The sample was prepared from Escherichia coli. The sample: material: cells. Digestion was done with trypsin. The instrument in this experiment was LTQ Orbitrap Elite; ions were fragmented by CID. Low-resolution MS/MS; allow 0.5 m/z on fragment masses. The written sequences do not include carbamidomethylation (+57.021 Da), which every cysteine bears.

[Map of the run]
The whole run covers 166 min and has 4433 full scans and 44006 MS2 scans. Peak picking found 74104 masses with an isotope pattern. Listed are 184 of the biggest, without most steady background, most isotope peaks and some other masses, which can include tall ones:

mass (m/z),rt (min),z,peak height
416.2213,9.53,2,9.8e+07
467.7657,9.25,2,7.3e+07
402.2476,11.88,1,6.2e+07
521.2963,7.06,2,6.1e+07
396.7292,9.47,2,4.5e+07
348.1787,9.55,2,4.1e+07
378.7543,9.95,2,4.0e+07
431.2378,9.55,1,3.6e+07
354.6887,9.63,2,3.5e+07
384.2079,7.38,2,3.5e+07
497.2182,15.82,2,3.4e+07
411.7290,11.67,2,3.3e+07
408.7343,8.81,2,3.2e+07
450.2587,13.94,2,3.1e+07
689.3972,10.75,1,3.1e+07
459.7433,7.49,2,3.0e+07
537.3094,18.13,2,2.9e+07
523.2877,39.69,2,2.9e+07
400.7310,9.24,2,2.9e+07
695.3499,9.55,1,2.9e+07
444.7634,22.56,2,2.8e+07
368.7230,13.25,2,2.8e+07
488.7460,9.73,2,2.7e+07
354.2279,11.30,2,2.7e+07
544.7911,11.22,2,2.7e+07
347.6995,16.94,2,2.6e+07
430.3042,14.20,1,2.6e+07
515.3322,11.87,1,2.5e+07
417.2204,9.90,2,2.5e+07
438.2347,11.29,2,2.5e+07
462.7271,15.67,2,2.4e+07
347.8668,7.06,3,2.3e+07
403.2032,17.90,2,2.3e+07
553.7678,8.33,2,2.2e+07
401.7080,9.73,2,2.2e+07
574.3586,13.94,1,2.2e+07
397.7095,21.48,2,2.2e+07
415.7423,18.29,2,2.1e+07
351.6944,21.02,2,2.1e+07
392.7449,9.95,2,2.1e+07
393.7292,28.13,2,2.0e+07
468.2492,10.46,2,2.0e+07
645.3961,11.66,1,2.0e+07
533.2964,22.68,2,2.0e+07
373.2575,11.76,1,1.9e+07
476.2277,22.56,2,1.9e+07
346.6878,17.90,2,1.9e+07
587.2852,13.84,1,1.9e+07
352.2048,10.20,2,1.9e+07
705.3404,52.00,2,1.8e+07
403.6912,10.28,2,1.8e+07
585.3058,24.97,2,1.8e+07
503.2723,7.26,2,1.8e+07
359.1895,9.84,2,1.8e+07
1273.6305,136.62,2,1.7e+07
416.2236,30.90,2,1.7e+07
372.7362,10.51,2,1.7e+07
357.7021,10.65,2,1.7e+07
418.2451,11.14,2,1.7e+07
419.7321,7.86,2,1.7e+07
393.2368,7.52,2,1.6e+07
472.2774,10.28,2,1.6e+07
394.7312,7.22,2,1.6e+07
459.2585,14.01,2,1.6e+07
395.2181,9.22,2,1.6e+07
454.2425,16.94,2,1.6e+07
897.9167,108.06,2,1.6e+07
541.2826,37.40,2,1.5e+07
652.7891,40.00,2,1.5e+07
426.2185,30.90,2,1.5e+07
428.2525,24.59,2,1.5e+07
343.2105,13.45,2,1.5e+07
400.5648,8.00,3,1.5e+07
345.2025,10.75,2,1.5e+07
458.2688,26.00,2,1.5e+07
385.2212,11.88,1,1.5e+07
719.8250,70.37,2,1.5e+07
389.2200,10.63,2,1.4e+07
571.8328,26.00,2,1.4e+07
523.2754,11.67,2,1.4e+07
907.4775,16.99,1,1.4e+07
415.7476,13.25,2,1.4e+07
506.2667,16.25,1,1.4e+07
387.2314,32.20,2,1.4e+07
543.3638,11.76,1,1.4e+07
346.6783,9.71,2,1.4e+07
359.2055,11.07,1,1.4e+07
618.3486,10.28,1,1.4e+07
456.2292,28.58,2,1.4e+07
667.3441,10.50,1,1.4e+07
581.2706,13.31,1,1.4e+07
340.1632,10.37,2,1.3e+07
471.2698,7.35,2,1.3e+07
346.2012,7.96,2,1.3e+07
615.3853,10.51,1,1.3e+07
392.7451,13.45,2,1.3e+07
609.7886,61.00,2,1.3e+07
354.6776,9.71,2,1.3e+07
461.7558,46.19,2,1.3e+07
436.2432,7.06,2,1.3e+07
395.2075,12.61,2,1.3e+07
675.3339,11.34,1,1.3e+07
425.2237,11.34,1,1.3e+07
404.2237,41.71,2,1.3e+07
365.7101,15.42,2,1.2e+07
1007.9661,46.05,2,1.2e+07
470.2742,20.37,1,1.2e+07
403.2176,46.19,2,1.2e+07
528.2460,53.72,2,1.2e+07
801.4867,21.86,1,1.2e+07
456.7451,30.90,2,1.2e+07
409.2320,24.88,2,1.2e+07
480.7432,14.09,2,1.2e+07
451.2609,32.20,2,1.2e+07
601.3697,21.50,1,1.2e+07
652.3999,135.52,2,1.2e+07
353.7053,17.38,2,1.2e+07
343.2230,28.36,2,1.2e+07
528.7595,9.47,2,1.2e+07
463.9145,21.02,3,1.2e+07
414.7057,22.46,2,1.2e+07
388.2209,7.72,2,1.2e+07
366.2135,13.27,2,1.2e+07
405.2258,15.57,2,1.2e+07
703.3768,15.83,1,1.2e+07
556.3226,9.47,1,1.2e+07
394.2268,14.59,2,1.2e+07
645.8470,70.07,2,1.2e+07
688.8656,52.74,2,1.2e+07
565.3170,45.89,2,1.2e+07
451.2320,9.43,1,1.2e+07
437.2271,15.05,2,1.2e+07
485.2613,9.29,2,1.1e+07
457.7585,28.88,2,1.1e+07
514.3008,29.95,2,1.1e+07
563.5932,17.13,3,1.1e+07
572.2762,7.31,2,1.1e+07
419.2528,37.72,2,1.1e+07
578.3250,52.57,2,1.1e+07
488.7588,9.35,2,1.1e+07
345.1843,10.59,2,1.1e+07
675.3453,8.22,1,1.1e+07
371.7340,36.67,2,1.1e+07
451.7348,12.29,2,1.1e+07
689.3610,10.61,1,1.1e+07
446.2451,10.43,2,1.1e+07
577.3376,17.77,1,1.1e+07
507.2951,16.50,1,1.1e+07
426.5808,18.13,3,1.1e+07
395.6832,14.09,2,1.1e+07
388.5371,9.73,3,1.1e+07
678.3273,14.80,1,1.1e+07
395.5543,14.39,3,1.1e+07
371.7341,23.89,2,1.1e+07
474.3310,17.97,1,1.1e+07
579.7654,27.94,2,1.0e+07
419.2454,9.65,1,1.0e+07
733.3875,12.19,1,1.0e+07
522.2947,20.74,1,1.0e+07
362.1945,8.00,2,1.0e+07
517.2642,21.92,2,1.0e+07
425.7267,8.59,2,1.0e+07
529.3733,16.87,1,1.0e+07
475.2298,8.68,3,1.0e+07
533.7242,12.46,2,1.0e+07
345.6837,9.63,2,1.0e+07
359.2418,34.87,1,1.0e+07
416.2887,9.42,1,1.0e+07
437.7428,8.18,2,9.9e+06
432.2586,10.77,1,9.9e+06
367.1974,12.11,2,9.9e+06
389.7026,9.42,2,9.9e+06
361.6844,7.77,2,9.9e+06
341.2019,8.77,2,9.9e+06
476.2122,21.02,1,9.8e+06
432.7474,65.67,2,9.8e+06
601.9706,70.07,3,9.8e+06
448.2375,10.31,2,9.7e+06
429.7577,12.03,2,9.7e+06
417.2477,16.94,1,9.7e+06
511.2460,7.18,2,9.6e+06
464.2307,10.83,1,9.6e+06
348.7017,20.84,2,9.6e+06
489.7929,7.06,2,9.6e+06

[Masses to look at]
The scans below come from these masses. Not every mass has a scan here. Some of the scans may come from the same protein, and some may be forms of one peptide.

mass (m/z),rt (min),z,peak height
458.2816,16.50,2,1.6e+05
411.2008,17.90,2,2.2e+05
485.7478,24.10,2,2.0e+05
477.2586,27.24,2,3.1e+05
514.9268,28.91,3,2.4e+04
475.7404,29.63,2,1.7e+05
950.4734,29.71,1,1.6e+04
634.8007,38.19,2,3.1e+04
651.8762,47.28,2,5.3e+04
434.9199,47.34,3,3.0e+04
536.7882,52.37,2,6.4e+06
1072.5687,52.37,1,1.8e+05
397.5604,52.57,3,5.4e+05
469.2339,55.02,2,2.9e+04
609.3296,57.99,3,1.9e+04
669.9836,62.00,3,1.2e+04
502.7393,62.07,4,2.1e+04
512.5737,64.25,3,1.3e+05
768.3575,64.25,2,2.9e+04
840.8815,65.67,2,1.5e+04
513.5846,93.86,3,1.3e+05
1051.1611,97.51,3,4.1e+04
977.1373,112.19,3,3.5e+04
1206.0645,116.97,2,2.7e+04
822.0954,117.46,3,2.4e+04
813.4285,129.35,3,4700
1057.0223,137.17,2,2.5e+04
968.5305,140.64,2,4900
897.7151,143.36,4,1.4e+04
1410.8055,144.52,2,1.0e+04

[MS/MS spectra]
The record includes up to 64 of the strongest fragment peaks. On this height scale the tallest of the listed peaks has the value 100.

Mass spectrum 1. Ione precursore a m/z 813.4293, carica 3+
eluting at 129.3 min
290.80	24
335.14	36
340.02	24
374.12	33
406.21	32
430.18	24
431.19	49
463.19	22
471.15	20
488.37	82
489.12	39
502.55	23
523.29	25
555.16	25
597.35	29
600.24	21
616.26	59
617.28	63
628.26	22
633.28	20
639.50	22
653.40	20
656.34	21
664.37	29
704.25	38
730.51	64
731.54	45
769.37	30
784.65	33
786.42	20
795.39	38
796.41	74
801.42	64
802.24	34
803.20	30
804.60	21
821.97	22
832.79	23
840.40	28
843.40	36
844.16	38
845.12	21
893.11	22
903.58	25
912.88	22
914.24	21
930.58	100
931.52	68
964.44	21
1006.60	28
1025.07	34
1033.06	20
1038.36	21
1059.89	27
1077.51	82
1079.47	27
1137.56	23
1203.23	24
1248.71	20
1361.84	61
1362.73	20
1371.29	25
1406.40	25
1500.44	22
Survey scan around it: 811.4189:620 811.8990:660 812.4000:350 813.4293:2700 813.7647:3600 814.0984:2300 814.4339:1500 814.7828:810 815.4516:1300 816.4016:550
Assignments: 488.37 y(4)+; 730.51 y(6)+; 801.42 y(7)+; 930.58 y(8)+; 1077.51 y(9)+; 1033.06 y(18)++; 374.12 b(3)+; 431.19 b(4)+; 843.40 b(8)+; 1006.60 b(9)+; 1248.71 b(11)+; 1361.84 b(12)+; 1137.56 b(20)-H2O++; 616.26 y(5)+ or b(6)+; 802.24 y(7)+ iso1; 931.52 y(8)+ iso1; 1362.73 b(12)+ iso1
Peptide matches: {"(pyro)-QVYGNANLYNKIFEANKPMLK": "99%"}

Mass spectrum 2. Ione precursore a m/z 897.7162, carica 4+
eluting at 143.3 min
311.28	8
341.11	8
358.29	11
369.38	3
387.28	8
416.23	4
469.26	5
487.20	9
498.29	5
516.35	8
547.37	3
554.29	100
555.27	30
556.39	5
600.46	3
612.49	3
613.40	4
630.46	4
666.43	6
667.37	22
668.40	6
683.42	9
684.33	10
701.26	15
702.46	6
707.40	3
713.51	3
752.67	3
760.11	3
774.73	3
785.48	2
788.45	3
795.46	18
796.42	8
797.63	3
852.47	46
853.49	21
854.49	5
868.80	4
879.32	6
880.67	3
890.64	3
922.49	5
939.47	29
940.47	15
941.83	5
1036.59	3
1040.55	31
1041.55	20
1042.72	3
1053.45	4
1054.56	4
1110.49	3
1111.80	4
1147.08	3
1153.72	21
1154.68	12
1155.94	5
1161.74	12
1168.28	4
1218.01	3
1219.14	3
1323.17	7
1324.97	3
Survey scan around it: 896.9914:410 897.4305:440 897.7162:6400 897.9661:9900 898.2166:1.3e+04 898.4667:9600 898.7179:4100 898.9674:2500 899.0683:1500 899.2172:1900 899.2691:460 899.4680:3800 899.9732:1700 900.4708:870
Assignments: nothing assigned
Peptide matches: no reliable match

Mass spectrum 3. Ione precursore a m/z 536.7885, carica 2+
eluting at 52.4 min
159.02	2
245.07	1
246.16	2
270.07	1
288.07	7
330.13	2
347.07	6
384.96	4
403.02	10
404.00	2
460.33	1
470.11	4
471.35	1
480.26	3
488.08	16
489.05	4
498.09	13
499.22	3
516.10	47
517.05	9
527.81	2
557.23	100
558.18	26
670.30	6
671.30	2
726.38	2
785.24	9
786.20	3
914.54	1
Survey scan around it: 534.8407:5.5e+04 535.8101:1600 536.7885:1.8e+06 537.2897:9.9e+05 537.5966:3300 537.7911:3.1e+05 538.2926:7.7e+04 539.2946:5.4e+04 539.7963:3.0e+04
Assignments: 347.07 y(3)+; 557.23 y(5)+; 670.30 y(6)+; 785.24 y(7)+; 159.02 b(2)+; 288.07 b(3)+; 403.02 b(4)+; 516.10 b(5)+; 384.96 b(4)-H2O+; 498.09 b(5)-H2O+; 488.08 a(5)+; 404.00 b(4)+ iso1; 499.22 b(5)-H2O+ iso1; 517.05 b(5)+ iso1; 558.18 y(5)+ iso1; 671.30 y(6)+ iso1; 786.20 y(7)+ iso1
Peptide matches: {"TGEDIPITAR": "99%"}

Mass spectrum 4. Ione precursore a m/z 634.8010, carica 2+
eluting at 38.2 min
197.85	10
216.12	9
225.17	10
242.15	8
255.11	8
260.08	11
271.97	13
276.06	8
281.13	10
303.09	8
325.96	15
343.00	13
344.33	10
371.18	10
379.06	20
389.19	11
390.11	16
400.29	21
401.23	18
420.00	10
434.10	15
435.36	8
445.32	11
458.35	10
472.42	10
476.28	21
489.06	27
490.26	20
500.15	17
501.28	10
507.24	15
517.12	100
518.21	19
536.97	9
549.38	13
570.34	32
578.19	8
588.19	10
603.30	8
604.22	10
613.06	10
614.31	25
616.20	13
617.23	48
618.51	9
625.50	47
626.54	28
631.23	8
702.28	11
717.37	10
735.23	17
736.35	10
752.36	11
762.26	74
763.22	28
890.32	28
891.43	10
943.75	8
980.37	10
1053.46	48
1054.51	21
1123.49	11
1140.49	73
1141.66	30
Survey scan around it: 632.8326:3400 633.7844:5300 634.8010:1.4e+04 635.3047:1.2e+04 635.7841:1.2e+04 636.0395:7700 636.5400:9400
Assignments: 420.00 y(3)+; 517.12 y(4)+; 631.23 y(5)+; 762.26 y(6)+; 890.32 y(7)+; 1053.46 y(8)+; 1140.49 y(9)+; 216.12 b(2)+; 379.06 b(3)+; 507.24 b(4)+; 752.36 b(6)+; 980.37 b(8)+; 271.97 y(2)-NH3+; 500.15 y(4)-NH3+; 489.06 b(4)-H2O+; 735.23 b(6)-NH3+; 625.50 precursor-H2O++; 518.21 y(4)+ iso1; 763.22 y(6)+ iso1; 891.43 y(7)+ iso1; 1054.51 y(8)+ iso1; 1141.66 y(9)+ iso1
Peptide matches: {"KSYQMNPMNR": "99%"}

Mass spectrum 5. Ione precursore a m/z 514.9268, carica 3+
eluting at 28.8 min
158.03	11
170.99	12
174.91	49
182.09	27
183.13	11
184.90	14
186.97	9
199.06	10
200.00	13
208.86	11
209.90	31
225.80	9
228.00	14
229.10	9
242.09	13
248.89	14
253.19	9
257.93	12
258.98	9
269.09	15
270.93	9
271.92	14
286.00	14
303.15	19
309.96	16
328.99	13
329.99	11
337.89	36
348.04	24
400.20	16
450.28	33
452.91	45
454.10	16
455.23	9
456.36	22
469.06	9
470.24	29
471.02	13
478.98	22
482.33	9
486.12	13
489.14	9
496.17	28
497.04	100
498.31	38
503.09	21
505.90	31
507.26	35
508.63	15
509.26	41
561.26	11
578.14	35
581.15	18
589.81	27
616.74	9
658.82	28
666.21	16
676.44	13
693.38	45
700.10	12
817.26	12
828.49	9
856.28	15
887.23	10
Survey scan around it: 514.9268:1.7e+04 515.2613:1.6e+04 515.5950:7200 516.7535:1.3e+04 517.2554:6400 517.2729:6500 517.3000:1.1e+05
Assignments: nothing assigned
Peptide matches: unknown

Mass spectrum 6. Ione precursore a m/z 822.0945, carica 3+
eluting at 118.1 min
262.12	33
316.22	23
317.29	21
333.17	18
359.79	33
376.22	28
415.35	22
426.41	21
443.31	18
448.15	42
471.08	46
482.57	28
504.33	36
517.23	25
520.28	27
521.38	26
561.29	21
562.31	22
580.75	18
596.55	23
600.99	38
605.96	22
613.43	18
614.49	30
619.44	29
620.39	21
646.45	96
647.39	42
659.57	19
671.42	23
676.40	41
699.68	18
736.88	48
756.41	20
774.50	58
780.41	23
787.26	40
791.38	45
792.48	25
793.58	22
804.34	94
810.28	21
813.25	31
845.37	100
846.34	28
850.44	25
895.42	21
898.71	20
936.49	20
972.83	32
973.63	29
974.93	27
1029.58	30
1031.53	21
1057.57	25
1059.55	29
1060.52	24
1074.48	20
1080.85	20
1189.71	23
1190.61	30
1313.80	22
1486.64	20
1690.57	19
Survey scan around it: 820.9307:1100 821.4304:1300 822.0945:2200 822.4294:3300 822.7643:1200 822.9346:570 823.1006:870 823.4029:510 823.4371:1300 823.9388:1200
Assignments: 646.45 y(6)+; 774.50 y(7)+; 845.37 y(8)+; 1189.71 y(11)+; 671.42 b(6)+; 443.31 b(8)++; 972.83 b(9)+; 1029.58 b(10)+; 1074.48 b(20)++; 756.41 y(7)-H2O+; 936.49 b(18)-H2O++; 647.39 y(6)+ iso1
Peptide matches: {"TDQKVVTLSGFVESQAQAEEAVK": "99%"}

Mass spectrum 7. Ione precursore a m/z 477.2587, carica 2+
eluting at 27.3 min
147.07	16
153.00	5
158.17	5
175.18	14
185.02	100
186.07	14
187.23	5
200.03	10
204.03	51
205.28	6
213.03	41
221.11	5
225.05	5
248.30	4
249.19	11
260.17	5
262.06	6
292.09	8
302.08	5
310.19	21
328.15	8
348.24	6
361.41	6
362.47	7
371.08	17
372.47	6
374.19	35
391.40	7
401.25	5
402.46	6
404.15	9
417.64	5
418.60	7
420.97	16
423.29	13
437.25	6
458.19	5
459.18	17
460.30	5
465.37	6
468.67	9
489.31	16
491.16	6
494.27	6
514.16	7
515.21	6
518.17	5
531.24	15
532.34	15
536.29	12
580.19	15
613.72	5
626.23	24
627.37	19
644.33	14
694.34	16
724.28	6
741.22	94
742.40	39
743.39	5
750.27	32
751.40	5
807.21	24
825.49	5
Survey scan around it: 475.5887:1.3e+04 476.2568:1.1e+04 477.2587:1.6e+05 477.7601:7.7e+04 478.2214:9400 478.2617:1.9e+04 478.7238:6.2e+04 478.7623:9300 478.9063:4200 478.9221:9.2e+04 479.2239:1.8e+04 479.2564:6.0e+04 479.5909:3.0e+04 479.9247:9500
Assignments: 147.07 y(1)+; 260.17 y(2)+; 374.19 y(3)+; 489.31 y(4)+; 626.23 y(5)+; 741.22 y(6)+; 371.08 y(6)++; 420.97 y(7)++; 213.03 b(2)+; 328.15 b(3)+; 580.19 b(5)+; 694.34 b(6)+; 807.21 b(7)+; 404.15 b(7)++; 724.28 y(6)-NH3+; 310.19 b(3)-H2O+; 185.02 a(2)+; 742.40 y(6)+ iso1
Peptide matches: {"LVDHDNIK": "99%"}

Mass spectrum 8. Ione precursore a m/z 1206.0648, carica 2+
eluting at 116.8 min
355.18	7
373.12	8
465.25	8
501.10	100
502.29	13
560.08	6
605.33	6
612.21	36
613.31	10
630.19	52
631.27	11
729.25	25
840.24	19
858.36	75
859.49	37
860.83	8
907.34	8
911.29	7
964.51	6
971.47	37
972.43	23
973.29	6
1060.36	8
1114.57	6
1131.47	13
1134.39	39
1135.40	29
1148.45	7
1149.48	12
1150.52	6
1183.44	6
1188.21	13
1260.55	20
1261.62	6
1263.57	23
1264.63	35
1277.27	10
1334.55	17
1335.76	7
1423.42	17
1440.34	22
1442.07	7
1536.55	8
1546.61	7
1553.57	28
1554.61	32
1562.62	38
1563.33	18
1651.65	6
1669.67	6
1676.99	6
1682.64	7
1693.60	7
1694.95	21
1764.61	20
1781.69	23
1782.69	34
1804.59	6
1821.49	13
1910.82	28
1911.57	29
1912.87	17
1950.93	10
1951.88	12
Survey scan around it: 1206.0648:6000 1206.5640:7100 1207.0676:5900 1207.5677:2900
Assignments: 501.10 y(4)+; 630.19 y(5)+; 729.25 y(6)+; 858.36 y(7)+; 971.47 y(8)+; 1134.39 y(9)+; 1263.57 y(10)+; 1334.55 y(11)+; 1562.62 y(13)+; 1693.60 y(14)+; 1821.49 y(15)+; 911.29 y(15)++; 1950.93 y(16)+; 1148.45 b(10)+; 1277.27 b(11)+; 1440.34 b(12)+; 1553.57 b(13)+; 1682.64 b(14)+; 1781.69 b(15)+; 1910.82 b(16)+; 612.21 y(5)-H2O+; 840.24 y(7)-H2O+; 1804.59 y(15)-NH3+; 1060.36 b(9)-NH3+; 1131.47 b(10)-NH3+; 1260.55 b(11)-NH3+; 1423.42 b(12)-NH3+; 1536.55 b(13)-NH3+; 1764.61 b(15)-NH3+; 502.29 y(4)+ iso1; 613.31 y(5)-H2O+ iso1; 631.27 y(5)+ iso1; 859.49 y(7)+ iso1; 972.43 y(8)+ iso1; 1135.40 y(9)+ iso1; 1261.62 b(11)-NH3+ iso1; 1554.61 b(13)+ iso1; 1951.88 y(16)+ iso1
Peptide matches: {"ELAFEQMNNAEYIEVEPEQK": "99%"}

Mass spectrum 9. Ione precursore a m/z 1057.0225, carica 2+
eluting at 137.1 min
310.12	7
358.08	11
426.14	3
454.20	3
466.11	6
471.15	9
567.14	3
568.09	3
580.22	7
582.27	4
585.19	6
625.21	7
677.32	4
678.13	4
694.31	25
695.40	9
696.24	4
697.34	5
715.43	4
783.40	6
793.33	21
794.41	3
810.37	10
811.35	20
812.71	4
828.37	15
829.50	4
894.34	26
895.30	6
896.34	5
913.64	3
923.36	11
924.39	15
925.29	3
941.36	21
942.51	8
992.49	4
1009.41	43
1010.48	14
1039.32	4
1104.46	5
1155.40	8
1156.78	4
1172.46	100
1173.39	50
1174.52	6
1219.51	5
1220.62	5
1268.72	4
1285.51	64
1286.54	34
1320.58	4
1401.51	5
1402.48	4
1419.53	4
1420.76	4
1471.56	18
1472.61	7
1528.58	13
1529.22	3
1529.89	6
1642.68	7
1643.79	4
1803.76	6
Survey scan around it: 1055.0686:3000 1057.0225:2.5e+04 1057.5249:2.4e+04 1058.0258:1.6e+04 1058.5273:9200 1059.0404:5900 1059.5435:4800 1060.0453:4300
Assignments: 310.12 y(2)+; 466.11 y(4)+; 580.22 y(5)+; 694.31 y(6)+; 793.33 y(7)+; 894.34 y(8)+; 1009.41 y(9)+; 1172.46 y(10)+; 1285.51 y(11)+; 1471.56 y(12)+; 1528.58 y(13)+; 1642.68 y(14)+; 358.08 b(3)+; 471.15 b(4)+; 585.19 b(5)+; 828.37 b(7)+; 941.36 b(8)+; 1104.46 b(9)+; 1219.51 b(10)+; 1320.58 b(11)+; 1419.53 b(12)+; 1803.76 b(16)+; 677.32 y(6)-NH3+; 1155.40 y(10)-NH3+; 567.14 b(5)-H2O+; 568.09 b(5)-NH3+; 625.21 b(6)-NH3+; 810.37 b(7)-H2O+; 811.35 b(7)-NH3+; 923.36 b(8)-H2O+; 924.39 b(8)-NH3+; 1401.51 b(12)-H2O+; 695.40 y(6)+ iso1; 794.41 y(7)+ iso1; 829.50 b(7)+ iso1; 895.30 y(8)+ iso1; 925.29 b(8)-NH3+ iso1; 942.51 b(8)+ iso1; 1010.48 y(9)+ iso1; 1173.39 y(10)+ iso1; 1286.54 y(11)+ iso1; 1472.61 y(12)+ iso1; 1643.79 y(14)+ iso1
Peptide matches: {"IDELNGWIYDTVNNGVYK": "99%"}

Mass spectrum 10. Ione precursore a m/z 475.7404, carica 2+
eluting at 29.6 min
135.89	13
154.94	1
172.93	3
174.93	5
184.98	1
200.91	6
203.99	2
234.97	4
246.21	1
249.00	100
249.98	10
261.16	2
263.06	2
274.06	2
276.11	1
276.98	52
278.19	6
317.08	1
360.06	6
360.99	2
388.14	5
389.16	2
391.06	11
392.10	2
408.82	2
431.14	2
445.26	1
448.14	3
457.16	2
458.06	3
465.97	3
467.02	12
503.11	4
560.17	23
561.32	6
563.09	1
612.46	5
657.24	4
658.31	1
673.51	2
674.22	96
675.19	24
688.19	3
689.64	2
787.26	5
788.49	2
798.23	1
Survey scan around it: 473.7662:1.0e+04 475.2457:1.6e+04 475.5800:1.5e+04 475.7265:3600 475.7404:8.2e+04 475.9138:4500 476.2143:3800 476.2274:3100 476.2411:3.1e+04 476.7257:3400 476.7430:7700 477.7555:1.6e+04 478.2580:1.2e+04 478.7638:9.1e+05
Assignments: 174.93 y(1)+; 274.06 y(2)+; 388.14 y(3)+; 503.11 y(4)+; 560.17 y(5)+; 674.22 y(6)+; 787.26 y(7)+; 276.98 b(2)+; 391.06 b(3)+; 448.14 b(4)+; 563.09 b(5)+; 657.24 y(6)-NH3+; 249.00 a(2)+; 389.16 y(3)+ iso1; 392.10 b(3)+ iso1; 561.32 y(5)+ iso1; 658.31 y(6)-NH3+ iso1; 675.19 y(6)+ iso1
Peptide matches: {"YLNGDNVR": "99%"}

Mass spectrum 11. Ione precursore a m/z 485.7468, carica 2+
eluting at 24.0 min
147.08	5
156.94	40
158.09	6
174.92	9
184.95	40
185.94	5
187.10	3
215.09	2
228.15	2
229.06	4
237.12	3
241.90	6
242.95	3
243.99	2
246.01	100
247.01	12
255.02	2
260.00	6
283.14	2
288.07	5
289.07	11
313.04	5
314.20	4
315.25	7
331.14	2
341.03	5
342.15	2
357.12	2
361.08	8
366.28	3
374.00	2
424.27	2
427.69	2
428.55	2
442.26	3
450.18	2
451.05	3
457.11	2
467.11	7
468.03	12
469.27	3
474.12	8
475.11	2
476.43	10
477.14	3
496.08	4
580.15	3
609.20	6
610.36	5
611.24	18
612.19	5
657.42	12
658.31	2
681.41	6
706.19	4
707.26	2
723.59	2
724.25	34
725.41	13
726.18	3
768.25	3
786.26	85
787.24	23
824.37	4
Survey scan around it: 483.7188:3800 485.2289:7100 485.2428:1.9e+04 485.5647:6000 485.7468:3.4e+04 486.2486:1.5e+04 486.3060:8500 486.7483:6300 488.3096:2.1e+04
Assignments: 147.08 y(1)+; 246.01 y(2)+; 374.00 y(3)+; 657.42 y(6)+; 786.26 y(7)+; 184.95 b(2)+; 468.03 b(5)+; 824.37 b(8)+; 229.06 y(2)-NH3+; 357.12 y(3)-NH3+; 768.25 y(7)-H2O+; 451.05 b(5)-NH3+; 580.15 b(6)-NH3+; 156.94 a(2)+; 476.43 precursor-H2O++; 658.31 y(6)+ iso1; 787.24 y(7)+ iso1
Peptide matches: {"ALEN(-nh3)GEQVK": "60%", "ALENGEQ(-nh3)VK": "5%", "other": "35%"}
Same sequence; the site is what is uncertain.

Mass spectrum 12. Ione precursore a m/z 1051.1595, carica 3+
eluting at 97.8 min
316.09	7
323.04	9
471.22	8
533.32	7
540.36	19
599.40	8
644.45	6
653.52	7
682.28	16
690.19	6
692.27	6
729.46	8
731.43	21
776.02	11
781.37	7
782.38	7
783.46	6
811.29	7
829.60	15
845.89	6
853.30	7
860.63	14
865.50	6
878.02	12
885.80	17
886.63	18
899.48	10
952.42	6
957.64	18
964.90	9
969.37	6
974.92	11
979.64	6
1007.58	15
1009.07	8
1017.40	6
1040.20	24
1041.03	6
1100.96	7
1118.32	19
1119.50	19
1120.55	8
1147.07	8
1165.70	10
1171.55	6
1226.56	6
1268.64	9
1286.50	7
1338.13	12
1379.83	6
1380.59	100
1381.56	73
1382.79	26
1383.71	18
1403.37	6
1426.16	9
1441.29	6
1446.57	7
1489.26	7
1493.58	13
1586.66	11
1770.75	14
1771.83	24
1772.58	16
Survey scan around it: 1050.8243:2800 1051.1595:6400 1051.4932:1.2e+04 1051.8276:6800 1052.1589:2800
Assignments: 731.43 y(7)+; 860.63 y(8)+; 957.64 y(9)+; 1380.59 y(13)+; 1493.58 y(14)+; 1017.40 y(20)++; 323.04 b(6)++; 1118.32 b(10)+; 1286.50 b(12)+; 1586.66 b(15)+; 829.60 b(16)++; 1770.75 b(17)+; 885.80 b(17)++; 969.37 b(9)-H2O+; 1268.64 b(12)-H2O+; 1040.20 b(20)-H2O++; 1381.56 y(13)+ iso1
Peptide matches: {"AGDRDEPDMMPAATQALPTQPPEGAAEEVR picked at isotope +1": "85%", "other": "15%"}

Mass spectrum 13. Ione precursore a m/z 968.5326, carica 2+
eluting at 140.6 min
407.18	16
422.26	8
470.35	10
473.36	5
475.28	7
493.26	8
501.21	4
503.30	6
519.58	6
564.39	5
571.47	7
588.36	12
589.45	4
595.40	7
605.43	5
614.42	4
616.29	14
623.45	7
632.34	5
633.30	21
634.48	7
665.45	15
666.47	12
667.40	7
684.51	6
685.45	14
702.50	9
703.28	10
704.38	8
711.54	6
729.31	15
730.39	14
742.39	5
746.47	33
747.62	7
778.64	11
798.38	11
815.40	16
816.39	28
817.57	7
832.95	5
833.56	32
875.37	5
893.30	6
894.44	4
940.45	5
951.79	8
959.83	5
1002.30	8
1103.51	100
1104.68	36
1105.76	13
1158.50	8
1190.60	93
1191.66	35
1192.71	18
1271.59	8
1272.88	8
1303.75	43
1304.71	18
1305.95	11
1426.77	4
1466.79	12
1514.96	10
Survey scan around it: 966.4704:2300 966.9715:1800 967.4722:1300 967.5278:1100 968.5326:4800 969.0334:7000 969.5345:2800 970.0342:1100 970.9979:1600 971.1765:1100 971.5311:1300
Assignments: 422.26 y(3)+; 493.26 y(4)+; 564.39 y(5)+; 665.45 y(6)+; 778.64 y(7)+; 893.30 y(8)+; 1103.51 y(10)+; 1190.60 y(11)+; 1303.75 y(12)+; 1466.79 y(13)+; 798.38 y(14)++; 470.35 b(4)+; 633.30 b(5)+; 746.47 b(6)+; 833.56 b(7)+; 1158.50 b(10)+; 1271.59 b(11)+; 1514.96 b(14)+; 475.28 y(4)-H2O+; 875.37 y(8)-H2O+; 616.29 b(5)-NH3+; 729.31 b(6)-NH3+; 815.40 b(7)-H2O+; 816.39 b(7)-NH3+; 1426.77 b(13)-NH3+; 605.43 a(5)+; 634.48 b(5)+ iso1; 747.62 b(6)+ iso1; 817.57 b(7)-NH3+ iso1; 894.44 y(8)+ iso1; 1104.68 y(10)+ iso1; 1191.66 y(11)+ iso1; 1304.71 y(12)+ iso1
Peptide matches: {"LLNEYLSPLDITAAQFK": "99%"}

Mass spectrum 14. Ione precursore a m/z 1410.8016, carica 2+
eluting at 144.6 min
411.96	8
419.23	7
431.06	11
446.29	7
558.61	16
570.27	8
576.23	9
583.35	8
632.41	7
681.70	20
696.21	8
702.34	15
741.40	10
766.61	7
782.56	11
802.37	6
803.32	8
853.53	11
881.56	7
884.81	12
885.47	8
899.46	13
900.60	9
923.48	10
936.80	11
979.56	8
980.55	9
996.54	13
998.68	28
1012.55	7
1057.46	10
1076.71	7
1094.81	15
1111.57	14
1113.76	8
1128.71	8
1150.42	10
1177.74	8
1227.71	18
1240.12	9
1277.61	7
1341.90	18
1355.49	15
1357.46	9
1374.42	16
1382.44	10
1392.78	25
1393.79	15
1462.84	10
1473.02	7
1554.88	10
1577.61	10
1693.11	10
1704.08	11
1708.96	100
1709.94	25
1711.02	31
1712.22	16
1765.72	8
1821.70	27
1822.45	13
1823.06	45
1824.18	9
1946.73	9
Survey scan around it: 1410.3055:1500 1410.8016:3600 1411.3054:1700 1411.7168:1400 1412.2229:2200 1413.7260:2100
Assignments: 702.34 y(7)+; 1227.71 y(13)+; 1554.88 y(16)+; 1708.96 y(18)+; 899.46 b(8)+; 998.68 b(9)+; 1111.57 b(10)+; 881.56 b(8)-H2O+; 980.55 b(9)-H2O+; 1462.84 b(14)-NH3+; 1709.94 y(18)+ iso1
Peptide matches: {"VWLGENVTVLPGTIIGNGVVVGANSVVR picked at isotope +1": "90%"}

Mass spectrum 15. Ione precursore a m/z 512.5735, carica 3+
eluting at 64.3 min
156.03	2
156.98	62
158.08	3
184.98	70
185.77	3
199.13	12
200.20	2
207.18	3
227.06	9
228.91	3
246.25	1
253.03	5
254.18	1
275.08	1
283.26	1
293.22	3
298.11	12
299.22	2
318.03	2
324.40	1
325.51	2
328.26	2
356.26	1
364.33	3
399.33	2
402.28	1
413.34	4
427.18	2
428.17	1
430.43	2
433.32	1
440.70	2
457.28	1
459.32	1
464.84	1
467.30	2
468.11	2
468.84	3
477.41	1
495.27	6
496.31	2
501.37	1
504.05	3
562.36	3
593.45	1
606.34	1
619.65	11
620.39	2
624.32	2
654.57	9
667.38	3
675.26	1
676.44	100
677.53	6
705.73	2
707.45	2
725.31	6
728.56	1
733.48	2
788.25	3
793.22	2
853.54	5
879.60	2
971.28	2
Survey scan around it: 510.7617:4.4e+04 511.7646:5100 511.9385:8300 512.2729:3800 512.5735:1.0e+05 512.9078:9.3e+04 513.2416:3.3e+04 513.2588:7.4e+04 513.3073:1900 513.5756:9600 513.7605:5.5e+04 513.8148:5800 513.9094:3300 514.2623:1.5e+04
Assignments: 293.22 y(2)+; 364.33 y(3)+; 562.36 y(10)++; 619.65 y(11)++; 676.44 y(12)++; 184.98 b(2)+; 298.11 b(3)+; 413.34 b(4)+; 667.38 y(12)-H2O++; 156.98 a(2)+
Peptide matches: {"AILDSEDDAELAHH": "99%"}

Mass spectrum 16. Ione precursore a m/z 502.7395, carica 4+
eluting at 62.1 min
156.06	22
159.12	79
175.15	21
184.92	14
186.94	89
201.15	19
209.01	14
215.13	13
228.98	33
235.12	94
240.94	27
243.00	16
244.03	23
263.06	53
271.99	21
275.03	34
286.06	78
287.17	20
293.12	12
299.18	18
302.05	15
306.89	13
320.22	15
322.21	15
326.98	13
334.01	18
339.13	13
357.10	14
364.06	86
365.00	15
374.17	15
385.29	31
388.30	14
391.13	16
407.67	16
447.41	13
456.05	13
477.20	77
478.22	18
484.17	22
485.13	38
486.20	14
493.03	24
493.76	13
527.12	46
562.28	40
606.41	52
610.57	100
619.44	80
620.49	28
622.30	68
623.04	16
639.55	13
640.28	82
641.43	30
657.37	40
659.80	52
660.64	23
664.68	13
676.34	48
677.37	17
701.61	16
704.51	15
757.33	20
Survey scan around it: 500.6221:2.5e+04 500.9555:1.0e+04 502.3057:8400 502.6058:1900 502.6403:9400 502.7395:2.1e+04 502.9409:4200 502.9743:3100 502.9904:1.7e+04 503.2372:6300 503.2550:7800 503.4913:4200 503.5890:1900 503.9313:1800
Compared with scan 15, this peptide measures about 472.23 Da heavier. Recurring here: that scan's y(2)+, y(3)+, y(10)++ and y(12)++. Moved by the same mass: scan 15's b(2)+ to 657.37 (b(6)+ here).
Assignments: 156.06 y(1)+; 293.12 y(2)+; 364.06 y(3)+; 477.20 y(4)+; 606.41 y(5)+; 562.28 y(10)++; 676.34 y(12)++; 657.37 b(6)+; 275.03 y(2)-H2O+; 365.00 y(3)+ iso1; 478.22 y(4)+ iso1
Peptide matches: {"QTDKAILDSEDDAELAHH": "99%"}

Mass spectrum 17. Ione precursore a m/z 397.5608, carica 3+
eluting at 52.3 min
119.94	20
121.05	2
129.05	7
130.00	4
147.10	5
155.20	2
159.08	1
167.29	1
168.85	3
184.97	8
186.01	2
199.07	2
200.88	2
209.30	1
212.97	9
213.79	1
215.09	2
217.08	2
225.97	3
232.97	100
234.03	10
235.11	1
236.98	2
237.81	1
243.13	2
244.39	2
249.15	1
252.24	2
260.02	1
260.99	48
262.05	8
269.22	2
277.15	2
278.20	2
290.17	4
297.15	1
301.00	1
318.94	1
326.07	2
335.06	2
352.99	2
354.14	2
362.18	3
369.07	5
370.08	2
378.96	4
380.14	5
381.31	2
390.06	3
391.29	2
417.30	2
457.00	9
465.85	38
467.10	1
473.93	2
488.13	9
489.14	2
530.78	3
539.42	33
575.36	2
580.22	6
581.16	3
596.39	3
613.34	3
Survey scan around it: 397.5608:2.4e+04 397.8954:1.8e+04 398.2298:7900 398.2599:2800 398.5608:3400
Assignments: 147.10 y(1)+; 488.13 y(4)+; 465.85 y(8)++; 539.42 y(9)++; 260.99 b(2)+; 390.06 b(3)+; 232.97 a(2)+; 362.18 a(3)+; 119.94 imm F; 489.14 y(4)+ iso1
Peptide matches: {"IFEANKPMLK": "99%"}

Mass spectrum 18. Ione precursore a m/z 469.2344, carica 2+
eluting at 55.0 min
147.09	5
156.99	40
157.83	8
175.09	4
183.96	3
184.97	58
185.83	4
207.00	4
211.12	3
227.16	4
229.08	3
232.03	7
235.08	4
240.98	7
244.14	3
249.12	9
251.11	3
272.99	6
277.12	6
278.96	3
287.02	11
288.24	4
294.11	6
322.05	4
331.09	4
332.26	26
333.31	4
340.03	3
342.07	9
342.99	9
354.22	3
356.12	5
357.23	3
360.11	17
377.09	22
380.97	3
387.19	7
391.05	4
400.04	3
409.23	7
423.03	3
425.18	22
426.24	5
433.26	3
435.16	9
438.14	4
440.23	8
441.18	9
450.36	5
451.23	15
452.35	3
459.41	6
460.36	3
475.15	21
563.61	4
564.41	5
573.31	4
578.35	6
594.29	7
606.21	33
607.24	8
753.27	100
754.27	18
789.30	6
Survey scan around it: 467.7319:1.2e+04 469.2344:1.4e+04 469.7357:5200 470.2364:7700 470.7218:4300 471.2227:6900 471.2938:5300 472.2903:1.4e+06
Assignments: 175.09 y(1)+; 232.03 y(2)+; 360.11 y(3)+; 475.15 y(4)+; 606.21 y(5)+; 753.27 y(6)+; 377.09 y(6)++; 184.97 b(2)+; 332.26 b(3)+; 342.07 y(3)-H2O+; 156.99 a(2)+; 435.16 a(4)+; 607.24 y(5)+ iso1; 754.27 y(6)+ iso1
Peptide matches: {"AIFMDQGR": "99%"}

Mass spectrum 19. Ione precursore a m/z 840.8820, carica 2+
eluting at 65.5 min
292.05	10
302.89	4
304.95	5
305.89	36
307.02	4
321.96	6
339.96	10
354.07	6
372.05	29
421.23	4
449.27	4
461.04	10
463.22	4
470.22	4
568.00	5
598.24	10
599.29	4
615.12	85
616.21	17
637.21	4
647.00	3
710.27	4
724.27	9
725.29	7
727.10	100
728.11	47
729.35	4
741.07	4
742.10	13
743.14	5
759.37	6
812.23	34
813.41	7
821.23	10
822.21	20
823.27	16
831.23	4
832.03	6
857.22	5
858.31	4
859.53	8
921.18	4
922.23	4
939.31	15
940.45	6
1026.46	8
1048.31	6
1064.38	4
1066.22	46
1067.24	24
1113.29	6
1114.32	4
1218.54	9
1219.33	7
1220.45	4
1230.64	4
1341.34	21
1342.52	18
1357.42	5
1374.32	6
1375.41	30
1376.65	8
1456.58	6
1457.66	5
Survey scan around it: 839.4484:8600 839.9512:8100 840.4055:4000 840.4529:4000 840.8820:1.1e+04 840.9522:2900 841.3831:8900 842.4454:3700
Assignments: 305.89 y(2)+; 615.12 y(5)+; 939.31 y(8)+; 470.22 y(8)++; 1026.46 y(9)+; 1113.29 y(10)+; 1341.34 y(12)+; 1456.58 y(13)+; 339.96 b(3)+; 568.00 b(5)+; 742.10 b(7)+; 1066.22 b(10)+; 1375.41 b(13)+; 710.27 y(6)-H2O+; 922.23 y(8)-NH3+; 461.04 y(8)-H2O++; 321.96 b(3)-H2O+; 637.21 b(6)-H2O+; 821.23 b(8)-H2O+; 1048.31 b(10)-H2O+; 1357.42 b(13)-H2O+; 616.21 y(5)+ iso1; 743.14 b(7)+ iso1; 940.45 y(8)+ iso1; 1067.24 b(10)+ iso1; 1114.32 y(10)+ iso1; 1342.52 y(12)+ iso1; 1457.66 y(13)+ iso1
Peptide matches: {"HSDPMSSPNIPPDMR": "99%"}

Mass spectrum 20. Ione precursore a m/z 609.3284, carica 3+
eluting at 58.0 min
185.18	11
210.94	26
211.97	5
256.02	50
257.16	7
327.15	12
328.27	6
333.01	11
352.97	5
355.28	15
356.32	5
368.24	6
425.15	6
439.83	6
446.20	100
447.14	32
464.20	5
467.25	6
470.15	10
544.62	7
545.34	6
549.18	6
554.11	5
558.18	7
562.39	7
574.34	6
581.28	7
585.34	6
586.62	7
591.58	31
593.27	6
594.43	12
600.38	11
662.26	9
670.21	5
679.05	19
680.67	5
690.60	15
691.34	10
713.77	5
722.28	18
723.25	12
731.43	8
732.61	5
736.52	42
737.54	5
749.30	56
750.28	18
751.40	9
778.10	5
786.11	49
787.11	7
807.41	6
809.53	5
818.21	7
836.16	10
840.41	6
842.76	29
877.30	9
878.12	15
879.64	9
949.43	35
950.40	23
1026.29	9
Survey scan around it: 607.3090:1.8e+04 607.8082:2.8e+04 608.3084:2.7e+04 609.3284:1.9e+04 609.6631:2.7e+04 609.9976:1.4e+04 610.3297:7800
Assignments: 333.01 y(3)+; 446.20 y(4)+; 662.26 y(6)+; 749.30 y(7)+; 877.30 y(8)+; 679.05 y(12)++; 736.52 y(13)++; 786.11 y(14)++; 842.76 y(15)++; 878.12 y(16)++; 256.02 b(3)+; 355.28 b(4)+; 470.15 b(5)+; 722.28 b(7)+; 836.16 b(8)+; 949.43 b(9)+; 690.60 b(13)++; 840.41 b(16)++; 327.15 a(4)+; 356.32 b(4)+ iso1; 447.14 y(4)+ iso1; 750.28 y(7)+ iso1; 950.40 b(9)+ iso1
Peptide matches: {"AALVDHDNIKSTDISVK": "99%"}

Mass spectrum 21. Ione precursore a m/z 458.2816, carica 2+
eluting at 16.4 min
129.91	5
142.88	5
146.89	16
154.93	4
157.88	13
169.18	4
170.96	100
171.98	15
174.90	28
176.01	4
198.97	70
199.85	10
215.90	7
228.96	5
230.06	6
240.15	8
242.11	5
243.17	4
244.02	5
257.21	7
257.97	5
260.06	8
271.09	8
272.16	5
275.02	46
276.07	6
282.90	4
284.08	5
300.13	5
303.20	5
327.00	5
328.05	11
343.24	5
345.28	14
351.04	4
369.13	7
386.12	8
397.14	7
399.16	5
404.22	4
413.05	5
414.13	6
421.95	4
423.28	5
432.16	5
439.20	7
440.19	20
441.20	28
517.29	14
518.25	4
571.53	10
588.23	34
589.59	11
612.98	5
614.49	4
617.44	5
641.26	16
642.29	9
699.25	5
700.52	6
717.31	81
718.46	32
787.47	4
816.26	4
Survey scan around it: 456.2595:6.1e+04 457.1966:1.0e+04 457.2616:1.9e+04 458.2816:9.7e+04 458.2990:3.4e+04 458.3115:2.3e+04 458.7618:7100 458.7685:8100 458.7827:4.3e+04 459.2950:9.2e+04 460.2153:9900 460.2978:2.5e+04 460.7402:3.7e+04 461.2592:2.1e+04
Assignments: 146.89 y(1)+; 275.02 y(2)+; 404.22 y(3)+; 517.29 y(4)+; 588.23 y(5)+; 717.31 y(6)+; 816.26 y(7)+; 198.97 b(2)+; 328.05 b(3)+; 399.16 b(4)+; 641.26 b(6)+; 129.91 y(1)-NH3+; 386.12 y(3)-H2O+; 699.25 y(6)-H2O+; 170.96 a(2)+; 300.13 a(3)+; 518.25 y(4)+ iso1; 642.29 b(6)+ iso1; 718.46 y(6)+ iso1
Peptide matches: {"VVEALEKK": "99%"}

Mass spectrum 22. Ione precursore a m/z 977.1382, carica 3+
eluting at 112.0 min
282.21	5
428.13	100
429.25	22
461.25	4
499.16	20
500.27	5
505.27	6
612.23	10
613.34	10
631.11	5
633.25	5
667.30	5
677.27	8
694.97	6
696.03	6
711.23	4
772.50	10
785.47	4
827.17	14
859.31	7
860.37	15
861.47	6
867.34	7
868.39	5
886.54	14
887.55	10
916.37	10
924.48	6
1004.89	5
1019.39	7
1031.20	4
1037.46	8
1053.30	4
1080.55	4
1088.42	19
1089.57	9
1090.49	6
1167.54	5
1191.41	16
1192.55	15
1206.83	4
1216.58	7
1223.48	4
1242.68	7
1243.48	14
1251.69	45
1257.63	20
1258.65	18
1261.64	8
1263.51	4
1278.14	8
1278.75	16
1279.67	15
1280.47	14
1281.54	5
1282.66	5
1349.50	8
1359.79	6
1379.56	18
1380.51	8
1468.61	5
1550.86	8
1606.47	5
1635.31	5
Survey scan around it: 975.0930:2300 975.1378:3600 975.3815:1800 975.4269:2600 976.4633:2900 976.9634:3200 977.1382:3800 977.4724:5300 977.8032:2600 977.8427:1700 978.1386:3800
Assignments: 461.25 y(8)++; 1251.69 y(22)++; 1261.64 b(12)+; 1019.39 y(9)-NH3+; 1257.63 y(11)-NH3+; 282.21 b(3)-NH3+; 1258.65 y(11)-NH3+ iso1
Peptide matches: {"IANAGIRSVMTFGISHHTDETGSDAWR": "60%", "other": "40%"}

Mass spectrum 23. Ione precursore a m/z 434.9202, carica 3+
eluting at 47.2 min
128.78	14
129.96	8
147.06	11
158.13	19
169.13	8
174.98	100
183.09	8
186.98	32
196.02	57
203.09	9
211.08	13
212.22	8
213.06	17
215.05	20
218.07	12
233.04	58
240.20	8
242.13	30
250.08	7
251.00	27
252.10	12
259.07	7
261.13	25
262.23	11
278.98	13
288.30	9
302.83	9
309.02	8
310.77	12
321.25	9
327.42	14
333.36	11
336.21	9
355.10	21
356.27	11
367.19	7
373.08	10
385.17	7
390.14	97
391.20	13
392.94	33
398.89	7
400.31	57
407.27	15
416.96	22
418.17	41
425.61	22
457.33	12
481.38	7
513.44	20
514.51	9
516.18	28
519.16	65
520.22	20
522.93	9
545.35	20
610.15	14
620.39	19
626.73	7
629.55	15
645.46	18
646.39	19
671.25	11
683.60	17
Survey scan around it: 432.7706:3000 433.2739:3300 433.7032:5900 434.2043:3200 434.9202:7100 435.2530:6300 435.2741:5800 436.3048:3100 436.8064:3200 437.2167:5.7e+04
Assignments: 174.98 y(1)+; 390.14 y(4)+; 519.16 y(5)+; 310.77 y(6)++; 367.19 y(7)++; 242.13 b(2)+; 355.10 b(3)+; 392.94 b(7)++; 457.33 b(8)++; 391.20 y(4)+ iso1; 520.22 y(5)+ iso1
Peptide matches: {"KIITNLTEGASR": "99%"}

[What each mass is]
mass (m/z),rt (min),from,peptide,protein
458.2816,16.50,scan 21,VVEALEKK,rhlB
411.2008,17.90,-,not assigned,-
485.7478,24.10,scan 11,ALEN(-nh3)GEQVK (uncertain),"ihfA, if the peptide is right"
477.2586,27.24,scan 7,LVDHDNIK,osmY
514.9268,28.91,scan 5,not assigned,-
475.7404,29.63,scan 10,YLNGDNVR,murD
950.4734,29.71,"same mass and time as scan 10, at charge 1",YLNGDNVR,murD
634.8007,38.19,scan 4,KSYQMNPMNR,hemB
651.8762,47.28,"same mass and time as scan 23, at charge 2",KIITNLTEGASR,ftsY
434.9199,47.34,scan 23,KIITNLTEGASR,ftsY
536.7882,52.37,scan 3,TGEDIPITAR,ihfA
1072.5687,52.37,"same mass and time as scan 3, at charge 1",TGEDIPITAR,ihfA
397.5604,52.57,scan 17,IFEANKPMLK,kbp
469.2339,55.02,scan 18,AIFMDQGR,tcyN
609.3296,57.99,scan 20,AALVDHDNIKSTDISVK,osmY
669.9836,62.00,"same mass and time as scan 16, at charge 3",QTDKAILDSEDDAELAHH,tcyP
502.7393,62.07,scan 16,QTDKAILDSEDDAELAHH,tcyP
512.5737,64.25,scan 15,AILDSEDDAELAHH,tcyP
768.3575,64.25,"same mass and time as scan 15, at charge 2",AILDSEDDAELAHH,tcyP
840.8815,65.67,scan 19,HSDPMSSPNIPPDMR,wbbJ
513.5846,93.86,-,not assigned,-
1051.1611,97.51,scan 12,AGDRDEPDMMPAATQALPTQPPEGAAEEVR picked at isotope +1,dedD
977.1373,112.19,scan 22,IANAGIRSVMTFGISHHTDETGSDAWR (uncertain),"hemB, if the peptide is right"
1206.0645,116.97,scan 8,ELAFEQMNNAEYIEVEPEQK,rhlB
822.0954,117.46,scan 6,TDQKVVTLSGFVESQAQAEEAVK,osmY
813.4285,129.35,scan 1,(pyro)-QVYGNANLYNKIFEANKPMLK,kbp
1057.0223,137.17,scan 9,IDELNGWIYDTVNNGVYK,yqjG
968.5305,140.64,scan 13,LLNEYLSPLDITAAQFK,marR
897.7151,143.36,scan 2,not assigned,-
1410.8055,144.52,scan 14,VWLGENVTVLPGTIIGNGVVVGANSVVR picked at isotope +1,wbbJ

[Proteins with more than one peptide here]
- Scans 1 and 17: 2 peptides of Potassium binding protein Kbp (kbp, P0ADE6). These scans cover residues 113-133 of its 149 residues.
- Scans 6, 7 and 20: 3 peptides of Osmotically-inducible protein Y (osmY, P0AFH8). These scans cover residues 65-104 of its 201 residues.
- Scans 8 and 21: 2 peptides of ATP-dependent RNA helicase RhlB (rhlB, Q8XAT4). These scans cover residues 20-27 and 207-226 of its 421 residues.
- Scans 14 and 19: 2 peptides of Putative lipopolysaccharide biosynthesis O-acetyl transferase WbbJ (wbbJ, P37750). These scans cover residues 112-126 and 139-166 of its 196 residues.
- Scans 15 and 16: 2 peptides of L-cystine transporter TcyP (tcyP, P77529). These scans cover residues 446-463 of its 463 residues.